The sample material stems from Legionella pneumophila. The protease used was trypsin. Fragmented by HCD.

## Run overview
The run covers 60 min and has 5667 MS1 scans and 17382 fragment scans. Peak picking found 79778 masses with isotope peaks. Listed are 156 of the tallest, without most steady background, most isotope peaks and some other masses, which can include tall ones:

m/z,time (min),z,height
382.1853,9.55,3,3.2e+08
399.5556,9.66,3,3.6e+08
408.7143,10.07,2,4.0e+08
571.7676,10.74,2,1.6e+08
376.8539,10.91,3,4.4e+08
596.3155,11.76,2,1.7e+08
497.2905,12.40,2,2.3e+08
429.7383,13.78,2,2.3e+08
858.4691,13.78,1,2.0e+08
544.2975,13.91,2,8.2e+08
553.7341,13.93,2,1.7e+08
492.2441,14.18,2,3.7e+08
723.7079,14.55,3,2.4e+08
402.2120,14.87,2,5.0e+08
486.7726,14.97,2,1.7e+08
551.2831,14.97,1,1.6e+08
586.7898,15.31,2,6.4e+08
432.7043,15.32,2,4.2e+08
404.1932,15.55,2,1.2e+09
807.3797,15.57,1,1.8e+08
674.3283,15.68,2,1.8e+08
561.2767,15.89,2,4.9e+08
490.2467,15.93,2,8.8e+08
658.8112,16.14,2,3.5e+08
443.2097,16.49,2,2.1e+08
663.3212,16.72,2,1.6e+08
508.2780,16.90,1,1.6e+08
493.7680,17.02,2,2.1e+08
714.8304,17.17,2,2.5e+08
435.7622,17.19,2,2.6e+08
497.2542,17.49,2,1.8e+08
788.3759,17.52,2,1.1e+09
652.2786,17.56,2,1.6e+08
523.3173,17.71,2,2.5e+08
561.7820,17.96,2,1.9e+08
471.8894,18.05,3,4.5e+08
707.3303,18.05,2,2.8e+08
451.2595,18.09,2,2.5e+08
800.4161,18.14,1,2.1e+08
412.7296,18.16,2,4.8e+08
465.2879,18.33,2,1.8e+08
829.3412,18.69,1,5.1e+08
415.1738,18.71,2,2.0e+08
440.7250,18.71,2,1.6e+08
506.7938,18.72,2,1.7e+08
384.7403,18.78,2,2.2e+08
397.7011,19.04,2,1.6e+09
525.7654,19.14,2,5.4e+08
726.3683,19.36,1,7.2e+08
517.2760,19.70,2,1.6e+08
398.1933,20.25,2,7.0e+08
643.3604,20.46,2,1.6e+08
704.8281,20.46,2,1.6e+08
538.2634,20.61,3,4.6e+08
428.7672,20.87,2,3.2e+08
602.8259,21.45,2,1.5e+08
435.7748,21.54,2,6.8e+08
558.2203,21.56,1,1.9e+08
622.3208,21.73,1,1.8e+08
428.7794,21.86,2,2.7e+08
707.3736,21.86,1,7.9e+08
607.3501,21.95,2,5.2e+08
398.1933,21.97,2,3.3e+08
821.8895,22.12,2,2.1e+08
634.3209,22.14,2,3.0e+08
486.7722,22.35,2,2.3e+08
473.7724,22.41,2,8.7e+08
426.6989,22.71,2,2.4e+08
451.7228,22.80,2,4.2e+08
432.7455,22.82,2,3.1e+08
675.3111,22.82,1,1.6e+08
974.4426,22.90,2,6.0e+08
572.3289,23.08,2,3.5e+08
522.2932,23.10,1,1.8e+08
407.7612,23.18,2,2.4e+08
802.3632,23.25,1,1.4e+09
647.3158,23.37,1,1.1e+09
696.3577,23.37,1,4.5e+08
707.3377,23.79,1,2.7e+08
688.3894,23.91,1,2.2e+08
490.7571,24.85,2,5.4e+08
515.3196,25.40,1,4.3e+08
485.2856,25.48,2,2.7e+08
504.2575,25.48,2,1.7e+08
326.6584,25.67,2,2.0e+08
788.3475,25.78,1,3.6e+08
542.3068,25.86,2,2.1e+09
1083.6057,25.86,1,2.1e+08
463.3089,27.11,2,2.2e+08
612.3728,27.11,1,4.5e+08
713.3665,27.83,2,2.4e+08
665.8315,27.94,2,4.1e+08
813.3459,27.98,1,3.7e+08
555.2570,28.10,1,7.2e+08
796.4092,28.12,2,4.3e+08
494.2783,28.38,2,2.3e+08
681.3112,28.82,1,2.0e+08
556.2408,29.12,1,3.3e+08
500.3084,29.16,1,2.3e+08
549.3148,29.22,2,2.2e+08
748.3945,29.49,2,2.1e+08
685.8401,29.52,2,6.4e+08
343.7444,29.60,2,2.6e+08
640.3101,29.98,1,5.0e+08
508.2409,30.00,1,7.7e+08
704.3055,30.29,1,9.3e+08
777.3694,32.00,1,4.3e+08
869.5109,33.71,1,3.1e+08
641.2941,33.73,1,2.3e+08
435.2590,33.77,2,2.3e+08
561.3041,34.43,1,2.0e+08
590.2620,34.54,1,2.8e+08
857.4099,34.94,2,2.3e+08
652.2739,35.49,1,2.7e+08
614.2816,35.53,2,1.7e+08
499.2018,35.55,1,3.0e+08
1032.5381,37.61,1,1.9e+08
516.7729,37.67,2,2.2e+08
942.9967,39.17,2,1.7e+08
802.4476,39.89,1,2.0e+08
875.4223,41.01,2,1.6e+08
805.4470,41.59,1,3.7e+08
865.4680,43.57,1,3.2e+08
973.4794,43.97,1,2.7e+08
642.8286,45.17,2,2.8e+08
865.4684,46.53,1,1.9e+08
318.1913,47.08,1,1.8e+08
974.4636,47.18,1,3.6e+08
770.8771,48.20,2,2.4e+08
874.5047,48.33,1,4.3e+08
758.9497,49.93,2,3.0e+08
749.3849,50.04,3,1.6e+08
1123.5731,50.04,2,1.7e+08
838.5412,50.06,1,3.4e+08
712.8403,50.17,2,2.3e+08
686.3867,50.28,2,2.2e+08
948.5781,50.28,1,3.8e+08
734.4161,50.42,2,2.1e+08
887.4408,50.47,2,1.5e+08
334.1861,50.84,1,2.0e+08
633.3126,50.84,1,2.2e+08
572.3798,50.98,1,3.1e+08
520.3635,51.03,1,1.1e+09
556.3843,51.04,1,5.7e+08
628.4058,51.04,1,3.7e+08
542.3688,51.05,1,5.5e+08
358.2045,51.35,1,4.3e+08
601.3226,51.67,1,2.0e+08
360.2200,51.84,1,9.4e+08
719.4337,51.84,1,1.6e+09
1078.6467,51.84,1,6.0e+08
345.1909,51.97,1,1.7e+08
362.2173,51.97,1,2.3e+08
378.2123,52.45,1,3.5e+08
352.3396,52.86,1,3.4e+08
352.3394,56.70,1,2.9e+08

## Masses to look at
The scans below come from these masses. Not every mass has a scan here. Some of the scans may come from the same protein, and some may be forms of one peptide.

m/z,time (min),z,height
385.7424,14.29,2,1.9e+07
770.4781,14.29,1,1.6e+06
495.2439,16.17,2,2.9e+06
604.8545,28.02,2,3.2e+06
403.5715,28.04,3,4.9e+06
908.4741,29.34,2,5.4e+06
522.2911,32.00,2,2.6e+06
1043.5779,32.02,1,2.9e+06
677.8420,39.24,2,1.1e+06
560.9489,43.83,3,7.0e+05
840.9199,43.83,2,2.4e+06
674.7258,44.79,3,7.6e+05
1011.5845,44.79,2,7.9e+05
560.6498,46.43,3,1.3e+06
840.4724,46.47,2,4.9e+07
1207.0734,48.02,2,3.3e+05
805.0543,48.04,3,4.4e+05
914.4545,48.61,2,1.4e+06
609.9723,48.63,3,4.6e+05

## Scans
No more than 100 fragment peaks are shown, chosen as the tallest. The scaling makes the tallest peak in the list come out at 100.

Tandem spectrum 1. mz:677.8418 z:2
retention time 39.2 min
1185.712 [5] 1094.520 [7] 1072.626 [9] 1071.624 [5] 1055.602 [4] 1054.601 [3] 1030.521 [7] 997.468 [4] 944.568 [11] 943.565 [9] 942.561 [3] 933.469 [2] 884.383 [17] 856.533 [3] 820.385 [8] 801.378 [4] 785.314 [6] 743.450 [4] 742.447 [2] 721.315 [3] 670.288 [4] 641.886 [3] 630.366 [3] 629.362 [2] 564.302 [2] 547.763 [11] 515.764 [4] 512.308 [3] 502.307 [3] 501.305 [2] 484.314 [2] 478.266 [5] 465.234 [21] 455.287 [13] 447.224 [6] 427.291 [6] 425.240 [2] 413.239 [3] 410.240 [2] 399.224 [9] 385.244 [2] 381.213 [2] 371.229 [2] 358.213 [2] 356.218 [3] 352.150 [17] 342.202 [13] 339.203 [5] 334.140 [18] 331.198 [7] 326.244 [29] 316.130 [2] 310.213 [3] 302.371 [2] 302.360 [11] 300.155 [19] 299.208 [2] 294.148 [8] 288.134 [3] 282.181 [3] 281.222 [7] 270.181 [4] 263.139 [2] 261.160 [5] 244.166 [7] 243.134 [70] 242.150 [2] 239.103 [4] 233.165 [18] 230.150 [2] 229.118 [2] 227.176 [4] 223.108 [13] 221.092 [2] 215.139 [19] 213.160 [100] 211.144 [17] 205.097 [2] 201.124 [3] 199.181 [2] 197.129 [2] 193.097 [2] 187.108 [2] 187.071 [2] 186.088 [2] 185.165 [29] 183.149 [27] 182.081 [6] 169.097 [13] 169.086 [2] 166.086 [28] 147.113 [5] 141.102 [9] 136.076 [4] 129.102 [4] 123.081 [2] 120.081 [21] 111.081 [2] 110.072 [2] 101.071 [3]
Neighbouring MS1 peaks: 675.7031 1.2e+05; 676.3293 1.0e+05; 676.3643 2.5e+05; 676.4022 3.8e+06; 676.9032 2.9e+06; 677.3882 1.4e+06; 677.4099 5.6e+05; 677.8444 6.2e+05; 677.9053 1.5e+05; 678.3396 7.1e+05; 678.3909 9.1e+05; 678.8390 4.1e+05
Top candidate: IFPIVDNFDM(ox)K, probability 90%
Source protein: Uncharacterized protein (JBK99_04600, A0A130H0D6)
Assigned peaks: imm F at 120.081, y1-H2O at 129.102, y1 at 147.113, y2-CH4SO at 230.150, a2 at 233.165, b2 at 261.160, y2 at 294.148, b3 at 358.213, y9-CH4SO++ at 515.764, y9++ at 547.763, y5 at 670.288, y6-CH4SO at 721.315, y6 at 785.314, y7-CH4SO at 820.385, y7 at 884.383, y8-CH4SO at 933.469, y8 at 997.468, y9-CH4SO at 1030.521, y9 at 1094.520

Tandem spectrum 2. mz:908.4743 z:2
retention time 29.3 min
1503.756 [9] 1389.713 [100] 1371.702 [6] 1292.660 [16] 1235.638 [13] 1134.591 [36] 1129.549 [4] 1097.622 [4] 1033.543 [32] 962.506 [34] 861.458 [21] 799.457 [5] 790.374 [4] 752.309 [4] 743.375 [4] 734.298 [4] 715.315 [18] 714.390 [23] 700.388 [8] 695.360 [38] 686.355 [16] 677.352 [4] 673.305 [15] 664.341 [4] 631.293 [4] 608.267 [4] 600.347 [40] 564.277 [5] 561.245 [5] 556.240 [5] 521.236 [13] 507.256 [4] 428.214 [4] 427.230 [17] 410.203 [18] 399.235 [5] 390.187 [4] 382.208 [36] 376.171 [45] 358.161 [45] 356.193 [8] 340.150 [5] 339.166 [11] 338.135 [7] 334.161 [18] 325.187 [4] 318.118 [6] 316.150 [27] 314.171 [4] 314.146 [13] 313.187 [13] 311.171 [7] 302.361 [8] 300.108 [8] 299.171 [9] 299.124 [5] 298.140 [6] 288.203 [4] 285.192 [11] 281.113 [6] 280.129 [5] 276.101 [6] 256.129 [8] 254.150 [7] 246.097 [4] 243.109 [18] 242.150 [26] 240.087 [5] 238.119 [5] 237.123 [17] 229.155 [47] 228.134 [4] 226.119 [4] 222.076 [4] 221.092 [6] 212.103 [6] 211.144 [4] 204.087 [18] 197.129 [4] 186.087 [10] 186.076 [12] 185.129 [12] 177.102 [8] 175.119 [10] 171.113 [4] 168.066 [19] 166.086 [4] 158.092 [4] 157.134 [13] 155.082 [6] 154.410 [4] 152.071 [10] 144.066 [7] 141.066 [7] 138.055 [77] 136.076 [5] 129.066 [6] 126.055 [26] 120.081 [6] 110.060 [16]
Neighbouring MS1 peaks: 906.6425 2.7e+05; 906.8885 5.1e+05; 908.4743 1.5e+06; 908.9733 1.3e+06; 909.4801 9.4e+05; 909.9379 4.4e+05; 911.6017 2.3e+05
Top candidate: ALGANPGTTATFNPNTLR, probability 99%
Source protein: Uncharacterized protein (JBK99_04600, A0A130H0D6)
Assigned peaks: imm F at 120.081, a2 at 157.134, y1-NH3 at 158.092, y1 at 175.119, b2 at 185.129, internal PGT-H2O at 238.119, b3 at 242.150, internal GAN at 243.109, internal PGT at 256.129, a4 at 285.192, y2 at 288.203, b4 at 313.187, internal LGAN at 356.193, a5 at 399.235, b5-NH3 at 410.203, b5 at 427.230, internal PGTTA at 428.214, b6-NH3 at 507.256, b7-NH3 at 564.277, y5 at 600.347, b8-H2O at 664.341, y13-H2O++ at 686.355, y13++ at 695.360, y6 at 714.390, y14-H2O++ at 743.375, y7 at 861.458, y8 at 962.506, y9 at 1033.543, y10 at 1134.591, y11 at 1235.638, y12 at 1292.660, y13-H2O at 1371.702, y13 at 1389.713, y14 at 1503.756

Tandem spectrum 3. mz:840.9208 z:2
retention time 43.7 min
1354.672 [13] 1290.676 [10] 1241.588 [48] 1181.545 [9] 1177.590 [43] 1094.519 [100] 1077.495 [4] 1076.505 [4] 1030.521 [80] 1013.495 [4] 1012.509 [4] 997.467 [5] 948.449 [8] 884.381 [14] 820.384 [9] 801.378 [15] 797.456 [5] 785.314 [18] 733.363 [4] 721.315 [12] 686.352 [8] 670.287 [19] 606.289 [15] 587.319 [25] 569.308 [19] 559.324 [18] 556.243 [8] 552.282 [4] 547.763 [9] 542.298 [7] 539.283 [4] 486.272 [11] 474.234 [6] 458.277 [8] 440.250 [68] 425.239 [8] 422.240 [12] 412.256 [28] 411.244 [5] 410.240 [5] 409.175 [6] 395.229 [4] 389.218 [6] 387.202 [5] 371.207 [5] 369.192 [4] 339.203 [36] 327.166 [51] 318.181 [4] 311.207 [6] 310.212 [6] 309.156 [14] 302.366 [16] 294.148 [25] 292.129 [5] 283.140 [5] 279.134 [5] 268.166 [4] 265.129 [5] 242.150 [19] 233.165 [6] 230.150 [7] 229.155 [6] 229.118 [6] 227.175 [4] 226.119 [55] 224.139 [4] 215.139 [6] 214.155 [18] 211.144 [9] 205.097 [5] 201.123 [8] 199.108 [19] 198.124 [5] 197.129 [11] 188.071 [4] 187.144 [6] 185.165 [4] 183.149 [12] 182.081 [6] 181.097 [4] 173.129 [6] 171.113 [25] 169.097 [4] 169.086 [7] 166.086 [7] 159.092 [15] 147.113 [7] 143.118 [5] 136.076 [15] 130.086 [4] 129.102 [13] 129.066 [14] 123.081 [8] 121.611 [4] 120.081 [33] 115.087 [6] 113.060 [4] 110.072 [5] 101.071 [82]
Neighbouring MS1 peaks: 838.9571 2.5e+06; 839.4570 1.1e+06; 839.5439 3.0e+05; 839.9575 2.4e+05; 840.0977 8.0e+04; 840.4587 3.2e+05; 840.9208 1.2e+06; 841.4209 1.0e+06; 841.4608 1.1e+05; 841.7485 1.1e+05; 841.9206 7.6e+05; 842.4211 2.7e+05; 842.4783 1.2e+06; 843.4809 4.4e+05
Against scan 1, this peptide measures about 326.16 Da heavier. Shared peaks include scan 1's y1, y2, y5, y6, y7, y8, y9 and y9++. Shifted by that mass: scan 1's b2 to 587.319 (b5 here).
Top candidate: TPQIFPIVDNFDM(ox)K, probability 99%
Source protein: Uncharacterized protein (JBK99_04600, A0A130H0D6)
Assigned peaks: imm Q at 101.071, imm F at 120.081, y1-H2O at 129.102, y1-NH3 at 130.086, y1 at 147.113, a2 at 171.113, b2-H2O at 181.097, internal PI-CO at 183.149, internal PQ-CO at 198.124, b2 at 199.108, internal PI at 211.144, internal QI-CO at 214.155, internal PQ at 226.119, y2-CH4SO at 230.150, internal QI at 242.150, y2 at 294.148, b3-H2O at 309.156, internal PIV at 310.212, b3 at 327.166, internal PQI at 339.203, internal QIF at 389.218, y3 at 409.175, a4 at 412.256, b4-H2O at 422.240, internal PIVD at 425.239, b4 at 440.250, internal PQIF at 486.272, internal PIVDN at 539.283, y9++ at 547.763, y4 at 556.243, a5 at 559.324, b5-H2O at 569.308, b5 at 587.319, y5-CH4SO at 606.289, y5 at 670.287, internal PIVDNF at 686.352, y6-CH4SO at 721.315, y6 at 785.314, b7 at 797.456, y7-CH4SO at 820.384, y7 at 884.381, y8 at 997.467, y9-CH4SO at 1030.521, y9-H2O at 1076.505, y9-NH3 at 1077.495, y9 at 1094.519, y10-CH4SO at 1177.590, y10 at 1241.588, y11-CH4SO at 1290.676, y11 at 1354.672

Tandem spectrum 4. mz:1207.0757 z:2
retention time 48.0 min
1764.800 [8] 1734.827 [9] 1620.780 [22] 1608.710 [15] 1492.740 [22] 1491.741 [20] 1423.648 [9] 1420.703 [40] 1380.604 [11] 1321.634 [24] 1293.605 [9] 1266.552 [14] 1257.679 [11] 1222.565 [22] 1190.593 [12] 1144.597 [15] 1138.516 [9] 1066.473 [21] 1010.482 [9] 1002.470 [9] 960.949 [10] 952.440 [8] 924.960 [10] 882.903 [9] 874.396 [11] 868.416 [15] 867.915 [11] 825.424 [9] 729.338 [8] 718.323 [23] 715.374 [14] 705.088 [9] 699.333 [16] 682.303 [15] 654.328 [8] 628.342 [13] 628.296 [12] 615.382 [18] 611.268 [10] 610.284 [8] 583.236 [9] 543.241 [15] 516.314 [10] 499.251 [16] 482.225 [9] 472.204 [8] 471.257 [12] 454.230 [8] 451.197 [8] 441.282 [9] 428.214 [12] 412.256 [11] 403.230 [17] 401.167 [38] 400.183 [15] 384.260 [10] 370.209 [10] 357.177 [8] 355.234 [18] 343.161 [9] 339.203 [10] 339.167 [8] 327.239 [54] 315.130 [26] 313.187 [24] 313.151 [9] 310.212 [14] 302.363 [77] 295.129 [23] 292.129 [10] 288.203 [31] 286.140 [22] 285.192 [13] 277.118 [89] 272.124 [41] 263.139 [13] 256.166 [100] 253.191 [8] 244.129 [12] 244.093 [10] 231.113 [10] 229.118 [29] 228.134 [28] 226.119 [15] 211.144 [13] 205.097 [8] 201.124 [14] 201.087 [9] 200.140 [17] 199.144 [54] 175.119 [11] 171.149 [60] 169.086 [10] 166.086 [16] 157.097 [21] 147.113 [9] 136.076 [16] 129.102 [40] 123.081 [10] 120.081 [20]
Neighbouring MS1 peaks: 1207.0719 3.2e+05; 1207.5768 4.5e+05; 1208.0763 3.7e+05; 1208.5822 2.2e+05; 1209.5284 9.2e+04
Top candidate: VVGVGGGGGNAVEHMVAENIDGVEF, probability 99%
Source protein: Cell division protein FtsZ (ftsZ, Q5ZSB0)
Assigned peaks: imm F at 120.081, y1 at 166.086, a2 at 171.149, b2 at 199.144, b3 at 256.166, internal DGV at 272.124, y2-H2O at 277.118, internal IDG at 286.140, y2 at 295.129, internal VGVG at 313.187, internal AEN at 315.130, a4 at 327.239, internal ENI-H2O at 339.167, internal NID at 343.161, b4 at 355.234, internal ENI at 357.177, a5 at 384.260, internal NIDG at 400.183, internal DGVE at 401.167, b5 at 412.256, internal AENI at 428.214, internal ENID at 472.204, b11 at 825.424, b19++ at 867.915, b19++ isotope at 868.416, b22++ at 1010.482, b14 at 1190.593, b15 at 1321.634, b16 at 1420.703, b17 at 1491.741, b17 isotope at 1492.740, b18 at 1620.780, b19 at 1734.827

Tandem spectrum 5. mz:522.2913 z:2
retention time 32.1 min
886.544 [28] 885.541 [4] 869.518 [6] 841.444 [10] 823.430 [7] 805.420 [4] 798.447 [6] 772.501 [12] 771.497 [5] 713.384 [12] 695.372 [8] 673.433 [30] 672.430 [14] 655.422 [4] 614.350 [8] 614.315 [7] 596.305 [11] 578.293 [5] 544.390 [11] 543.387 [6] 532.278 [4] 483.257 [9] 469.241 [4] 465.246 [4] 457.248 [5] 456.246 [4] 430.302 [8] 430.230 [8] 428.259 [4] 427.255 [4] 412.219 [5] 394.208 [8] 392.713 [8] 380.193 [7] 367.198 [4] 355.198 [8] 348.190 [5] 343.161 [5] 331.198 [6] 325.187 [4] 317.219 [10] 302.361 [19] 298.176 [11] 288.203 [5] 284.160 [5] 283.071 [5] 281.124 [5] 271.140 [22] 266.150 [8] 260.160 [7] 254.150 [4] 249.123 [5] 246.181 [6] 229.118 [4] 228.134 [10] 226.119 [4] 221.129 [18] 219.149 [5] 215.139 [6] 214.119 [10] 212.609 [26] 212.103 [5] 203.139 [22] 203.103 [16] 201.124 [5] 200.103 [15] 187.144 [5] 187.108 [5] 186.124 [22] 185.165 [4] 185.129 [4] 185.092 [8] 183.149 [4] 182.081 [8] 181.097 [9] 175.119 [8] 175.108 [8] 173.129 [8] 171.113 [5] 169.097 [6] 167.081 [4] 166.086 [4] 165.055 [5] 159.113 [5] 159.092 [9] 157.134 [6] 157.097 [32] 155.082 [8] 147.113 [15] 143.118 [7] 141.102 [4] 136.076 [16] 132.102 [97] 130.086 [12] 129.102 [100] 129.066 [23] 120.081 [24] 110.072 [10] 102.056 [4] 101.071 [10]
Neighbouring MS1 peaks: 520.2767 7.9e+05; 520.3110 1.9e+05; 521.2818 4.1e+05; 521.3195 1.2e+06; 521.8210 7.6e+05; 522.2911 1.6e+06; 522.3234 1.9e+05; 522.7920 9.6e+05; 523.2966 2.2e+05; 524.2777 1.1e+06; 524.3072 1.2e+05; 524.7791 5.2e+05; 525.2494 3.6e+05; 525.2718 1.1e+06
Top candidate: TTINPSVAGAL, probability 99%
Source protein: Uncharacterized protein (JBK99_04600, A0A130H0D6)
Assigned peaks: y1 at 132.102, a2 at 175.108, b2-H2O at 185.092, y2-H2O at 185.129, internal AGA at 200.103, b2 at 203.103, y2 at 203.139, internal VAG at 228.134, y3 at 260.160, internal PSV-H2O at 266.150, internal PSV at 284.160, b3-H2O at 298.176, internal INP at 325.187, y4 at 331.198, internal PSVA at 355.198, b4-H2O at 412.219, b4 at 430.230, internal PSVAGA at 483.257, b6-H2O at 596.305, b6 at 614.315, y7 at 614.350, b7-H2O at 695.372, b7 at 713.384, b9-H2O at 823.430, b9 at 841.444

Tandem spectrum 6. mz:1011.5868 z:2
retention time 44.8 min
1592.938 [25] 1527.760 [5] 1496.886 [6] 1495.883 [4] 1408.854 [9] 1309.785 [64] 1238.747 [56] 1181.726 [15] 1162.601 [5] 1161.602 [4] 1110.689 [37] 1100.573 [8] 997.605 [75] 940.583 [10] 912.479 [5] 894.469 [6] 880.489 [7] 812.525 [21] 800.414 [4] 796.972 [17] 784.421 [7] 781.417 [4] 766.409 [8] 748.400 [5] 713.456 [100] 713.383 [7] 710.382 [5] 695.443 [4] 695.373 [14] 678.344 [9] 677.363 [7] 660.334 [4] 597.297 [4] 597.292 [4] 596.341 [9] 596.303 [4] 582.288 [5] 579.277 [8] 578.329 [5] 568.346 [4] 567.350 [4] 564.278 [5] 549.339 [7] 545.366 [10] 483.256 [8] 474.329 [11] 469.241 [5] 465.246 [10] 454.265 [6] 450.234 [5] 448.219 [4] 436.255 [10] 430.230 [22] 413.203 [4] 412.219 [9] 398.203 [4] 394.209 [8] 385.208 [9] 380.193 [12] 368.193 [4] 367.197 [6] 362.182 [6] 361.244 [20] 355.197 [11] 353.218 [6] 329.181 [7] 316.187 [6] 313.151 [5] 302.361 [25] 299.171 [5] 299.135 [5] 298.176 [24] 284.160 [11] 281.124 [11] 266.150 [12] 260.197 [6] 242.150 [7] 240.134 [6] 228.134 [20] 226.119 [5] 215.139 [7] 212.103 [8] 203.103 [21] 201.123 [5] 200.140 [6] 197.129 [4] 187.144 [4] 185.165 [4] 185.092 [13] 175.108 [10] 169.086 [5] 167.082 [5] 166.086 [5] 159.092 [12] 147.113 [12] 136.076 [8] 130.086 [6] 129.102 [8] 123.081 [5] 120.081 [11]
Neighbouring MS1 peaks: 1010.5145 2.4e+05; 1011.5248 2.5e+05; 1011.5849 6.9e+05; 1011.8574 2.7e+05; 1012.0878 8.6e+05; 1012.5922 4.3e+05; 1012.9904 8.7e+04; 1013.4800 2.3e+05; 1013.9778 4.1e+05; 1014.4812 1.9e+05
Relative to scan 5, the neutral mass is about 978.59 Da heavier. The peaks in common include scan 5's b2, b4 and b7. Shifted by that mass: scan 5's y1 to 1110.689 (y11 here), y2 to 1181.726 (y12 here), y3 to 1238.747 (y13 here), y4 to 1309.785 (y14 here), y7 to 1592.938 (y17 here).
Top candidate: TTINPSVAGALGQVPAALTIK, probability 99%
Source protein: Uncharacterized protein (JBK99_04600, A0A130H0D6)
Assigned peaks: y1-H2O at 129.102, y1-NH3 at 130.086, y1 at 147.113, a2 at 175.108, b2-H2O at 185.092, internal TI-CO at 187.144, internal VP at 197.129, internal IN-CO at 200.140, b2 at 203.103, internal NP at 212.103, internal TI at 215.139, internal IN at 228.134, internal PAA at 240.134, internal GAL at 242.150, y2 at 260.197, internal PSV-H2O at 266.150, internal NPS-H2O at 281.124, internal PSV at 284.160, b3-H2O at 298.176, internal NPS at 299.135, internal LGQ at 299.171, b3 at 316.187, internal TIN at 329.181, internal PAAL at 353.218, internal PSVA at 355.197, y3 at 361.244, internal NPSV at 398.203, b4-H2O at 412.219, b4-NH3 at 413.203, b4 at 430.230, internal PAALT at 454.265, y4 at 474.329, internal PSVAGA at 483.256, y5 at 545.366, internal PAALTI at 567.350, b6-H2O at 596.303, b6-NH3 at 597.292, b7-H2O at 695.373, y7-H2O at 695.443, b7 at 713.383, y7 at 713.456, b8-H2O at 766.409, b8 at 784.421, y17++ at 796.972, y8 at 812.525, b10-H2O at 894.469, b10 at 912.479, y9 at 940.583, y10 at 997.605, y11 at 1110.689, y12 at 1181.726, y13 at 1238.747, y14 at 1309.785, y15 at 1408.854, y16 at 1495.883, y16 isotope at 1496.886, y17 at 1592.938

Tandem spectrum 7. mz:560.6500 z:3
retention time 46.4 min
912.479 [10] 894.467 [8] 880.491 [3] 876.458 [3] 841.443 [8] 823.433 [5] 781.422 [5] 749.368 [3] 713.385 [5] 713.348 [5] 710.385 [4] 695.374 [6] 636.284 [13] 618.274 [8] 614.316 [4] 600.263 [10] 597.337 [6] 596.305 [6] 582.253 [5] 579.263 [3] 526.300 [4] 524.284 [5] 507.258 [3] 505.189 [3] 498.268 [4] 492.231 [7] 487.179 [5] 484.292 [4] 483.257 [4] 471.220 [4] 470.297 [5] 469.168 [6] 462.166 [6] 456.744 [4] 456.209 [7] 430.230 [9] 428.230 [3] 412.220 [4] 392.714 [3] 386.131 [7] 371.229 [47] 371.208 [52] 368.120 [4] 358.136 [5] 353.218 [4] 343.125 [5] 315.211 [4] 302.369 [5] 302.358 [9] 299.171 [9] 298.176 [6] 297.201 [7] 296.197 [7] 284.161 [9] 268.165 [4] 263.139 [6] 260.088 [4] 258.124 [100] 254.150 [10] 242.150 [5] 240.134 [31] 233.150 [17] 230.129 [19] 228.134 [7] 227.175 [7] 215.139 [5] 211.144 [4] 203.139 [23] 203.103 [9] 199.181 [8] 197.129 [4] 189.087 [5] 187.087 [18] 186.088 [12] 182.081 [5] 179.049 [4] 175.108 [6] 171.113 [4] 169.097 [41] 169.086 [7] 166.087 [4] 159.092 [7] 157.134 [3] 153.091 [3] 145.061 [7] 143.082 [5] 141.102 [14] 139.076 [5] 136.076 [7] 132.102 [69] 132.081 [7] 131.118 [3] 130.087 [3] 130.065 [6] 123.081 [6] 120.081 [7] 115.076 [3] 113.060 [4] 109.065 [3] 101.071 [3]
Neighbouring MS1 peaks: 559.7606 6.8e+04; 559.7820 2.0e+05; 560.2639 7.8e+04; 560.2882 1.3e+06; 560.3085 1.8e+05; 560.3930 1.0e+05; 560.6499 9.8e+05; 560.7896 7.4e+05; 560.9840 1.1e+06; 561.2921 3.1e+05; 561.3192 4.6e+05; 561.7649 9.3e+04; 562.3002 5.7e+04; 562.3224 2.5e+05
Relative to scan 6, the neutral mass is about 342.23 Da lighter. The peaks in common include that scan's b2, b4, b7 and b10. Shifted by that mass: scan 6's y4 to 132.102 (y1 here), y5 to 203.139 (y2 here), y7 to 371.229 (y4 here), y8 to 470.297 (y5 here).
Top candidate: TTINPSVAGALGQVPAAL, probability 99%
Source protein: Uncharacterized protein (JBK99_04600, A0A130H0D6)
Assigned peaks: imm Q at 101.071, y1 at 132.102, a2 at 175.108, b2 at 203.103, y2 at 203.139, internal VAG at 228.134, internal PAA at 240.134, internal GAL at 242.150, internal VPA at 268.165, internal PSV at 284.161, b3-H2O at 298.176, internal LGQ at 299.171, y4-H2O at 353.218, y4 at 371.229, b4-H2O at 412.220, b4 at 430.230, y5 at 470.297, internal PSVAGA at 483.257, b6-H2O at 596.305, b6 at 614.316, b7-H2O at 695.374, b7 at 713.385, b9-H2O at 823.433, b9 at 841.443, b10-H2O at 894.467, b10 at 912.479

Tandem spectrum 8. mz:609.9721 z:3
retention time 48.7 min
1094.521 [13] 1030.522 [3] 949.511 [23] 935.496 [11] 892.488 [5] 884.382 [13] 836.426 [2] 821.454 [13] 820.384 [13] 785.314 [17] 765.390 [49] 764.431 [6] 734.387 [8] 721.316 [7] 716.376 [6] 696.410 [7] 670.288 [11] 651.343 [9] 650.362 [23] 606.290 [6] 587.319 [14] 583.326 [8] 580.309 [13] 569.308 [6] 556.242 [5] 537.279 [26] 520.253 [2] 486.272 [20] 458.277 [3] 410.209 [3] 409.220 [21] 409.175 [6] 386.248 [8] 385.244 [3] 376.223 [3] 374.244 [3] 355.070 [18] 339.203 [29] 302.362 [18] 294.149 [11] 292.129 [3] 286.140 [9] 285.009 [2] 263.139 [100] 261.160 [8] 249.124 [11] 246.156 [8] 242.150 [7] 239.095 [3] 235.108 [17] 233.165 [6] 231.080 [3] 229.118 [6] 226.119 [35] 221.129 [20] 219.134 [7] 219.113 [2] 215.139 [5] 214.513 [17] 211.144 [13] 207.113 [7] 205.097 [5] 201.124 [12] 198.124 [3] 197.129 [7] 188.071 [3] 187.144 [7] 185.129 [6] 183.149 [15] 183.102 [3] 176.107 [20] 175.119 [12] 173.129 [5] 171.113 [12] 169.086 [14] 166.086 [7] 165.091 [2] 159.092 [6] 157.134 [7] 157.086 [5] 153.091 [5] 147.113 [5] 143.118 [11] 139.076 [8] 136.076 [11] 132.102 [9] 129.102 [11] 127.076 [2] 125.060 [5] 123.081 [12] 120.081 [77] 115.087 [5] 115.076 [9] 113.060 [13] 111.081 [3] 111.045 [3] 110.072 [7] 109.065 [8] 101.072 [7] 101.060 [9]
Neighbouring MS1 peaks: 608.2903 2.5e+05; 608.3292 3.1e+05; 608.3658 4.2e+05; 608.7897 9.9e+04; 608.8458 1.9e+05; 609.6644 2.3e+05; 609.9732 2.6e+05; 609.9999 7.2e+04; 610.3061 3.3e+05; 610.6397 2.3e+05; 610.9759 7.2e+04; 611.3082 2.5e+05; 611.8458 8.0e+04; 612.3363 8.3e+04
Relative to scan 3, this peptide measures about 147.07 Da heavier. Recurring here: scan 3's y1, y2, y3, y4, y5, y6, y7 and y9. Shifted by that mass: scan 3's b4 to 587.319 (b5 here), b5 to 734.387 (b6 here).
Top candidate: FTPQIFPIVDNFDM(ox)K, probability 99%
Source protein: Uncharacterized protein (JBK99_04600, A0A130H0D6)
Assigned peaks: imm Q at 101.072, imm F at 120.081, y1-H2O at 129.102, y1 at 147.113, a2 at 221.129, b2 at 249.124, y2 at 294.149, y3 at 409.175, y4 at 556.242, b5-H2O at 569.308, b5 at 587.319, y5-CH4SO at 606.290, y5 at 670.288, b6-H2O at 716.376, y6-CH4SO at 721.316, b6 at 734.387, y6 at 785.314, y7-CH4SO at 820.384, y7 at 884.382, y9-CH4SO at 1030.522, y9 at 1094.521

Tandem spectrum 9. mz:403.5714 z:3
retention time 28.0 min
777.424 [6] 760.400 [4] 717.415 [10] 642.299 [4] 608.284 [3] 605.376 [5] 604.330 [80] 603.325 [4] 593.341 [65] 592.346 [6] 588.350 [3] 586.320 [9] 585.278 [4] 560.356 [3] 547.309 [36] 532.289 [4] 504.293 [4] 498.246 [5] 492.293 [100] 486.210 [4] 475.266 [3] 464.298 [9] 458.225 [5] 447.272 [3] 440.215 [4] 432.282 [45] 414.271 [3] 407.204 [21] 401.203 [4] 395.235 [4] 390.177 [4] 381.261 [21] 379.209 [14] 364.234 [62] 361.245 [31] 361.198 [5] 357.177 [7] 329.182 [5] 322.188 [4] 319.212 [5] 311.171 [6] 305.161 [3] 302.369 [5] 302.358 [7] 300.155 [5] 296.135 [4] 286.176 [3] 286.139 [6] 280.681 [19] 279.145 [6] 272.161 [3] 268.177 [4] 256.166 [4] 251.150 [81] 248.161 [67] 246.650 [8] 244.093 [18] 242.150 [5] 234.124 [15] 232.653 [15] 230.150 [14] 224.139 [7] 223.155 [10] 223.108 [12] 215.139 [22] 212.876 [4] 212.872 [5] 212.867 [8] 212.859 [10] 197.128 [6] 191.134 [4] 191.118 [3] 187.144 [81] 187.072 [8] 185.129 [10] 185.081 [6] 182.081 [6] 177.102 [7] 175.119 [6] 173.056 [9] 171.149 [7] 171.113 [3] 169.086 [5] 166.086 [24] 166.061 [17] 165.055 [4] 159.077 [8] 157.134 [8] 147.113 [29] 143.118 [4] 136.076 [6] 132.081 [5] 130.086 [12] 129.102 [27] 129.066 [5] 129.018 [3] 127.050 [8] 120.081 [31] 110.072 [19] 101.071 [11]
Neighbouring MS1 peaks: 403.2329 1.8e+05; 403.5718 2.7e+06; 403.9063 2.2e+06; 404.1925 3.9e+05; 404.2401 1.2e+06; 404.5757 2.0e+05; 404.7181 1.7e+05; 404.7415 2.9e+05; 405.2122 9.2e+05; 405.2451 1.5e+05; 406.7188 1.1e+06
Top candidate: IHIQLGDALTK, probability 99%
Source protein: Cell division protein FtsZ (ftsZ, Q5ZSB0)
Assigned peaks: imm Q at 101.071, imm H at 110.072, y1-H2O at 129.102, y1-NH3 at 130.086, internal LG-CO at 143.118, y1 at 147.113, internal AL-CO at 157.134, internal DA-CO at 159.077, internal LG at 171.113, internal GD at 173.056, internal AL at 185.129, internal DA at 187.072, internal LT-CO at 187.144, internal LT-H2O at 197.128, internal LT at 215.139, a2 at 223.155, y2-H2O at 230.150, internal IQ at 242.150, internal GDA at 244.093, b4++ at 246.650, y2 at 248.161, b2 at 251.150, internal LGD at 286.139, internal ALT at 286.176, internal DAL at 300.155, internal LGDA at 357.177, y3 at 361.245, b3 at 364.234, internal HIQ at 379.209, internal DALT at 401.203, y4-H2O at 414.271, y4 at 432.282, a4 at 464.298, b4-NH3 at 475.266, b4 at 492.293, y5 at 547.309, y6-H2O at 586.320, b5-NH3 at 588.350, y6 at 604.330, b5 at 605.376, y7 at 717.415, b7-NH3 at 760.400, b7 at 777.424

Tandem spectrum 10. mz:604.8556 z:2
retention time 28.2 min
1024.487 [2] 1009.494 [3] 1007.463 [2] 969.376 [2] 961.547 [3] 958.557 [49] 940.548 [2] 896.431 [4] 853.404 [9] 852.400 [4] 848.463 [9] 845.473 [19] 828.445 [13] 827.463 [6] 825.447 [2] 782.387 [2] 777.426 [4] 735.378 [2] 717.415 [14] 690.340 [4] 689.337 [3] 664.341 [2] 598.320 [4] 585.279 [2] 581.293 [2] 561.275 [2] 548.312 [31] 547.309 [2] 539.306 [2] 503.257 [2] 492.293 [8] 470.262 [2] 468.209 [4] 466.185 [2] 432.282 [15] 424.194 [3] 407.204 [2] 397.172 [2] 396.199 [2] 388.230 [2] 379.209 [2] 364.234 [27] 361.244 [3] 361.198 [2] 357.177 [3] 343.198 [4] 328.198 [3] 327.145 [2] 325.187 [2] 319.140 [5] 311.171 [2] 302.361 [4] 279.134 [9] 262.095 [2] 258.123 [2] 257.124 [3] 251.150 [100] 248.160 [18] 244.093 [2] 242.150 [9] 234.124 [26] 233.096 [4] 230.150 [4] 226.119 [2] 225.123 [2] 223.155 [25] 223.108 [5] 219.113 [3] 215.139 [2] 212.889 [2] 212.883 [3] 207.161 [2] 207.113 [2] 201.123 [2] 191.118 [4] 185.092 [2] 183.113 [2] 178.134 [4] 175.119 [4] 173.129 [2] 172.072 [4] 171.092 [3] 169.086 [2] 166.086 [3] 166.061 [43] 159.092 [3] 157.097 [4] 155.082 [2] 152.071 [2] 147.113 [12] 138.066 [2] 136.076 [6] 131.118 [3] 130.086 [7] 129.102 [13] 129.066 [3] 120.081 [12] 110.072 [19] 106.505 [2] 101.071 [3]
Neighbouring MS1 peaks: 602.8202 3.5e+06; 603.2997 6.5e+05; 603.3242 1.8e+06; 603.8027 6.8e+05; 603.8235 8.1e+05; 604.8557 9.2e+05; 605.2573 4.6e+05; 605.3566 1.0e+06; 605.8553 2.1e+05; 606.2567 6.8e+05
Same neutral mass as scan 9, at another charge and at about the same time. Recurring here: that scan's b4, b7, y1, y2, y3, y4, y5 and y7.
Top candidate: IHIQLGDALTK, probability 99%
Source protein: Cell division protein FtsZ (ftsZ, Q5ZSB0)
Assigned peaks: imm Q at 101.071, imm H at 110.072, y1-H2O at 129.102, y1-NH3 at 130.086, y1 at 147.113, internal LT at 215.139, a2 at 223.155, y2-H2O at 230.150, internal IQ at 242.150, internal GDA at 244.093, y2 at 248.160, b2 at 251.150, internal LGDA at 357.177, y3 at 361.244, b3 at 364.234, internal HIQ at 379.209, y4 at 432.282, b4 at 492.293, y10-H2O++ at 539.306, y5 at 547.309, y10++ at 548.312, y7 at 717.415, b7 at 777.426, y8-H2O at 827.463, y8-NH3 at 828.445, y8 at 845.473, b8 at 848.463, y9-H2O at 940.548, y9 at 958.557, b9 at 961.547

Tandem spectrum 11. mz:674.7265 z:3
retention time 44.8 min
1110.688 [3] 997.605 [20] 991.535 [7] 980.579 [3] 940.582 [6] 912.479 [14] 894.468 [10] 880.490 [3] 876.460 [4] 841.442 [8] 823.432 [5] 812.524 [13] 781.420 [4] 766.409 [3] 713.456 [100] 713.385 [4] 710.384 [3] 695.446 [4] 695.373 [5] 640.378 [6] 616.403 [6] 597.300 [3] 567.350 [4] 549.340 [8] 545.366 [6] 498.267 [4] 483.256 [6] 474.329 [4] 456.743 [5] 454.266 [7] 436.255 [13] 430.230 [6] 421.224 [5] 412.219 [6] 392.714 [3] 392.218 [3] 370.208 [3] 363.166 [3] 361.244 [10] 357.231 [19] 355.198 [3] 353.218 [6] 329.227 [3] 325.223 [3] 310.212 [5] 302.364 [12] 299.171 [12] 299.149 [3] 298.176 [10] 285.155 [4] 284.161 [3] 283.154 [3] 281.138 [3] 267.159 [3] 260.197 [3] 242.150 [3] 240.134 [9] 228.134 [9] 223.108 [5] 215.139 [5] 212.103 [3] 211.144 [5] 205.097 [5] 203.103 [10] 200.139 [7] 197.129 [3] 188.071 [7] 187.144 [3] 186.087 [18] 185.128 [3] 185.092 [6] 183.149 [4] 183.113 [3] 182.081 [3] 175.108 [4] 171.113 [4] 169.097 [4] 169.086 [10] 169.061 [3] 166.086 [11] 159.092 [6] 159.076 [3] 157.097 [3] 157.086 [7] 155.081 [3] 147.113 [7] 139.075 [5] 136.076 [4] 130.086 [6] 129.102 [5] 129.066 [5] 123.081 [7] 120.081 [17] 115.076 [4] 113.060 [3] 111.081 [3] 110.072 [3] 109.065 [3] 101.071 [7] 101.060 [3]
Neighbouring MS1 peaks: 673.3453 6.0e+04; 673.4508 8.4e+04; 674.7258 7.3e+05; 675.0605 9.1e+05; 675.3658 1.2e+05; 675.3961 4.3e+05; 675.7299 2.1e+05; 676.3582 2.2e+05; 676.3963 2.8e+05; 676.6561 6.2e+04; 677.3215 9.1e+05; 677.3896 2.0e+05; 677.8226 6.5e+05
Same neutral mass as scan 6, in a different charge state and at about the same time. The peaks in common include that scan's y3, y4, y5, y7, y8, y9, y10 and y11.
Top candidate: TTINPSVAGALGQVPAALTIK, probability 99%
Source protein: Uncharacterized protein (JBK99_04600, A0A130H0D6)
Assigned peaks: imm Q at 101.071, internal AG at 129.066, y1-H2O at 129.102, y1-NH3 at 130.086, y1 at 147.113, internal PA at 169.097, internal VA at 171.113, a2 at 175.108, b2-H2O at 185.092, internal AL at 185.128, internal GQ at 186.087, internal TI-CO at 187.144, internal VP at 197.129, internal IN-CO at 200.139, b2 at 203.103, internal NP at 212.103, internal TI at 215.139, internal IN at 228.134, internal PAA at 240.134, internal GAL at 242.150, y2 at 260.197, internal PSV at 284.161, internal GQV at 285.155, b3-H2O at 298.176, internal LGQ at 299.171, internal PAAL at 353.218, internal PSVA at 355.198, y7++ at 357.231, y3 at 361.244, internal ALGQ at 370.208, b4-H2O at 412.219, b4 at 430.230, internal PAALT at 454.266, y4 at 474.329, internal PSVAGA at 483.256, y5 at 545.366, internal PAALTI at 567.350, y6 at 616.403, b7-H2O at 695.373, y7-H2O at 695.446, b7 at 713.385, y7 at 713.456, b8-H2O at 766.409, y8 at 812.524, b9-H2O at 823.432, b9 at 841.442, b10-H2O at 894.468, b10 at 912.479, y9 at 940.582, y10-NH3 at 980.579, y10 at 997.605, y11 at 1110.688

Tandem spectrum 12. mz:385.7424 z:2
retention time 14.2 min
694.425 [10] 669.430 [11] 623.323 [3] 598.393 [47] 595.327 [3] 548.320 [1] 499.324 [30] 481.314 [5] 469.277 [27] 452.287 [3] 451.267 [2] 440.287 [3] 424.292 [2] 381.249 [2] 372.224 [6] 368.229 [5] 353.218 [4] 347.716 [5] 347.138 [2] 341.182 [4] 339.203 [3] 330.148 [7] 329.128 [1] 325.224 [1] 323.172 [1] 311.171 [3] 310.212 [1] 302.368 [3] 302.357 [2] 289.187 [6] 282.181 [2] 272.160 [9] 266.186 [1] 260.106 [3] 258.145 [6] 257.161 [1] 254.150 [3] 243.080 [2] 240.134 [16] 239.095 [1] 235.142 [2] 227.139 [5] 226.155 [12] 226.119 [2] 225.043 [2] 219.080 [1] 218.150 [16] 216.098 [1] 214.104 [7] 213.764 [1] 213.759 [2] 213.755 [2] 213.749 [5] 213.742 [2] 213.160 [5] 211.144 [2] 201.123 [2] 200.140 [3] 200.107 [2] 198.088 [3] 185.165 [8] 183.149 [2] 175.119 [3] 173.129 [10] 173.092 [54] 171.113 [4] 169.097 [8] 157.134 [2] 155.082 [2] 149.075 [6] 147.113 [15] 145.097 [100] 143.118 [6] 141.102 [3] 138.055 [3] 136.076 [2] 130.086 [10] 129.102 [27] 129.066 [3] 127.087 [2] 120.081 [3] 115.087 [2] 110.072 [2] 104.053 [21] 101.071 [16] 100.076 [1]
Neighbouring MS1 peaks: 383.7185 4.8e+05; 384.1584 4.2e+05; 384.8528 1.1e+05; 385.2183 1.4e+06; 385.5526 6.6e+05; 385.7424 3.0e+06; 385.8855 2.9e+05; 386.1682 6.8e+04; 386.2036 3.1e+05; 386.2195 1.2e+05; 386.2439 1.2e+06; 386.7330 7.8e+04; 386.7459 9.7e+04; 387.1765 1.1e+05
Top candidate: TAVLPAAK, probability 98%
Source protein: Uncharacterized protein (JBK99_04600, A0A130H0D6)
Assigned peaks: y1-H2O at 129.102, y1-NH3 at 130.086, internal PA-CO at 141.102, internal AV-CO at 143.118, a2 at 145.097, y1 at 147.113, b2-H2O at 155.082, internal PA at 169.097, internal AV at 171.113, b2 at 173.092, internal LP-CO at 183.149, internal VL-CO at 185.165, y2-H2O at 200.140, y2-NH3 at 201.123, internal LP at 211.144, internal VL at 213.160, y2 at 218.150, internal PAA at 240.134, b3-H2O at 254.150, b3 at 272.160, internal LPA at 282.181, y3 at 289.187, internal VLP at 310.212, internal LPAA at 353.218, y4-H2O at 368.229, internal AVLP at 381.249, y5 at 499.324, y6 at 598.393, y7 at 669.430
Likely also present: MQSLPKPPQK (3+, m/z 385.22): b2 at 260.106, b3 at 347.138, y3 at 372.224, y4 at 469.277, y6 at 694.425

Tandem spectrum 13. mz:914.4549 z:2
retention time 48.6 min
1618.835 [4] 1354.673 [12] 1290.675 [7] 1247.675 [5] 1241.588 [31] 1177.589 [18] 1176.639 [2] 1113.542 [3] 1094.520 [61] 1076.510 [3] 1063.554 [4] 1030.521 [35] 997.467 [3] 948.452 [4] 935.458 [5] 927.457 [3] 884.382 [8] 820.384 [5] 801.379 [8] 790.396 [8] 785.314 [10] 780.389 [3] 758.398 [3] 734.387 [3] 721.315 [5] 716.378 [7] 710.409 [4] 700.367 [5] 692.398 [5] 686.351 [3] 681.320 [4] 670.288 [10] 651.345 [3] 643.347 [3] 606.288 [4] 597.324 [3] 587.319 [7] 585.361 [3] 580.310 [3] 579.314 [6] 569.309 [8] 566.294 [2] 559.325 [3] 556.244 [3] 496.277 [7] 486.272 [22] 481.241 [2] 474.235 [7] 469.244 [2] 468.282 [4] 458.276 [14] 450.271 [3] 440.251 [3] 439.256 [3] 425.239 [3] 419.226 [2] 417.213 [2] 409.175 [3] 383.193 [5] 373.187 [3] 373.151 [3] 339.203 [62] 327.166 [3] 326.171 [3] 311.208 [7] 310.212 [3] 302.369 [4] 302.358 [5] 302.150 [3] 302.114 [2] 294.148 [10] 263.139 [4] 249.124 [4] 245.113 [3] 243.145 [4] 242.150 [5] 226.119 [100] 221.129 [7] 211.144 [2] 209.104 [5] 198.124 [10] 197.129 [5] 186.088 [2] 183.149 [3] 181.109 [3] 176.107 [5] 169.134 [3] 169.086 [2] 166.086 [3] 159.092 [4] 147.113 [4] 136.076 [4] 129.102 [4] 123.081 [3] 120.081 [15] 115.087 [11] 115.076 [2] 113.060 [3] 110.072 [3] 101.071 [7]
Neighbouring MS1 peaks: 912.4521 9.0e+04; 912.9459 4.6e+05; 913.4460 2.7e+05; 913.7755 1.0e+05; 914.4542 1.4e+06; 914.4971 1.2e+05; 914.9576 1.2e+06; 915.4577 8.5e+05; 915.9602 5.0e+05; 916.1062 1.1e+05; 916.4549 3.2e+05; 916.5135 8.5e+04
The same neutral mass as scan 8, in a different charge state and at about the same time. Shared peaks include scan 8's y1, y2, y3, y4, y5, y6, y7 and y9.
Top candidate: FTPQIFPIVDNFDM(ox)K, probability 99%
Source protein: Uncharacterized protein (JBK99_04600, A0A130H0D6)
Assigned peaks: imm Q at 101.071, imm F at 120.081, y1-H2O at 129.102, y1 at 147.113, a2 at 221.129, b2 at 249.124, y2 at 294.148, internal PIV at 310.212, internal TPQ at 327.166, internal PQI at 339.203, y3 at 409.175, internal PIVD at 425.239, internal TPQI at 440.251, b4 at 474.235, internal PQIF at 486.272, y4 at 556.244, a5 at 559.325, b5-H2O at 569.309, b5 at 587.319, y5-CH4SO at 606.288, y5 at 670.288, internal PIVDNF at 686.351, b6-H2O at 716.378, y6-CH4SO at 721.315, b6 at 734.387, y13-CH4SO++ at 758.398, y6 at 785.314, y13++ at 790.396, y7-CH4SO at 820.384, y7 at 884.382, y8 at 997.467, y9-CH4SO at 1030.521, y9-H2O at 1076.510, y9 at 1094.520, y10-CH4SO at 1177.589, y10 at 1241.588, y11-CH4SO at 1290.675, y11 at 1354.673

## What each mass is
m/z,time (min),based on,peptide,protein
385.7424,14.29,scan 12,TAVLPAAK,Uncharacterized protein (A0A130H0D6)
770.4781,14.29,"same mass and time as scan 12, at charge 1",TAVLPAAK,Uncharacterized protein (A0A130H0D6)
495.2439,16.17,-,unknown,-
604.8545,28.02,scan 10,IHIQLGDALTK,ftsZ
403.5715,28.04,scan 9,IHIQLGDALTK,ftsZ
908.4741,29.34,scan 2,ALGANPGTTATFNPNTLR,Uncharacterized protein (A0A130H0D6)
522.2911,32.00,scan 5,TTINPSVAGAL,Uncharacterized protein (A0A130H0D6)
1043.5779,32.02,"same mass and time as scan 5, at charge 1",TTINPSVAGAL,Uncharacterized protein (A0A130H0D6)
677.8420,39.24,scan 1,IFPIVDNFDM(ox)K,Uncharacterized protein (A0A130H0D6)
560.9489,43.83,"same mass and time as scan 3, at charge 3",TPQIFPIVDNFDM(ox)K,Uncharacterized protein (A0A130H0D6)
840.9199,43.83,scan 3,TPQIFPIVDNFDM(ox)K,Uncharacterized protein (A0A130H0D6)
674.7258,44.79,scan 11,TTINPSVAGALGQVPAALTIK,Uncharacterized protein (A0A130H0D6)
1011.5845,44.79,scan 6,TTINPSVAGALGQVPAALTIK,Uncharacterized protein (A0A130H0D6)
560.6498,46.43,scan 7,TTINPSVAGALGQVPAAL,Uncharacterized protein (A0A130H0D6)
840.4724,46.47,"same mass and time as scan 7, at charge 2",TTINPSVAGALGQVPAAL,Uncharacterized protein (A0A130H0D6)
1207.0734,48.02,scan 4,VVGVGGGGGNAVEHMVAENIDGVEF,ftsZ
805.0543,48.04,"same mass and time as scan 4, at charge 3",VVGVGGGGGNAVEHMVAENIDGVEF,ftsZ
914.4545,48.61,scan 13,FTPQIFPIVDNFDM(ox)K,Uncharacterized protein (A0A130H0D6)
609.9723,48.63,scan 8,FTPQIFPIVDNFDM(ox)K,Uncharacterized protein (A0A130H0D6)

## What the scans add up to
- Scans 1, 2, 3, 5, 6, 7, 8, 11, 12 and 13: 8 peptides of Uncharacterized protein (JBK99_04600, A0A130H0D6). These scans cover residues 98-118, 158-172, 176-183 and 203-220 of its 243 residues.
- Scans 4, 9 and 10: 2 peptides of Cell division protein FtsZ (ftsZ, Q5ZSB0). These scans cover residues 18-42 and 59-69 of its 398 residues.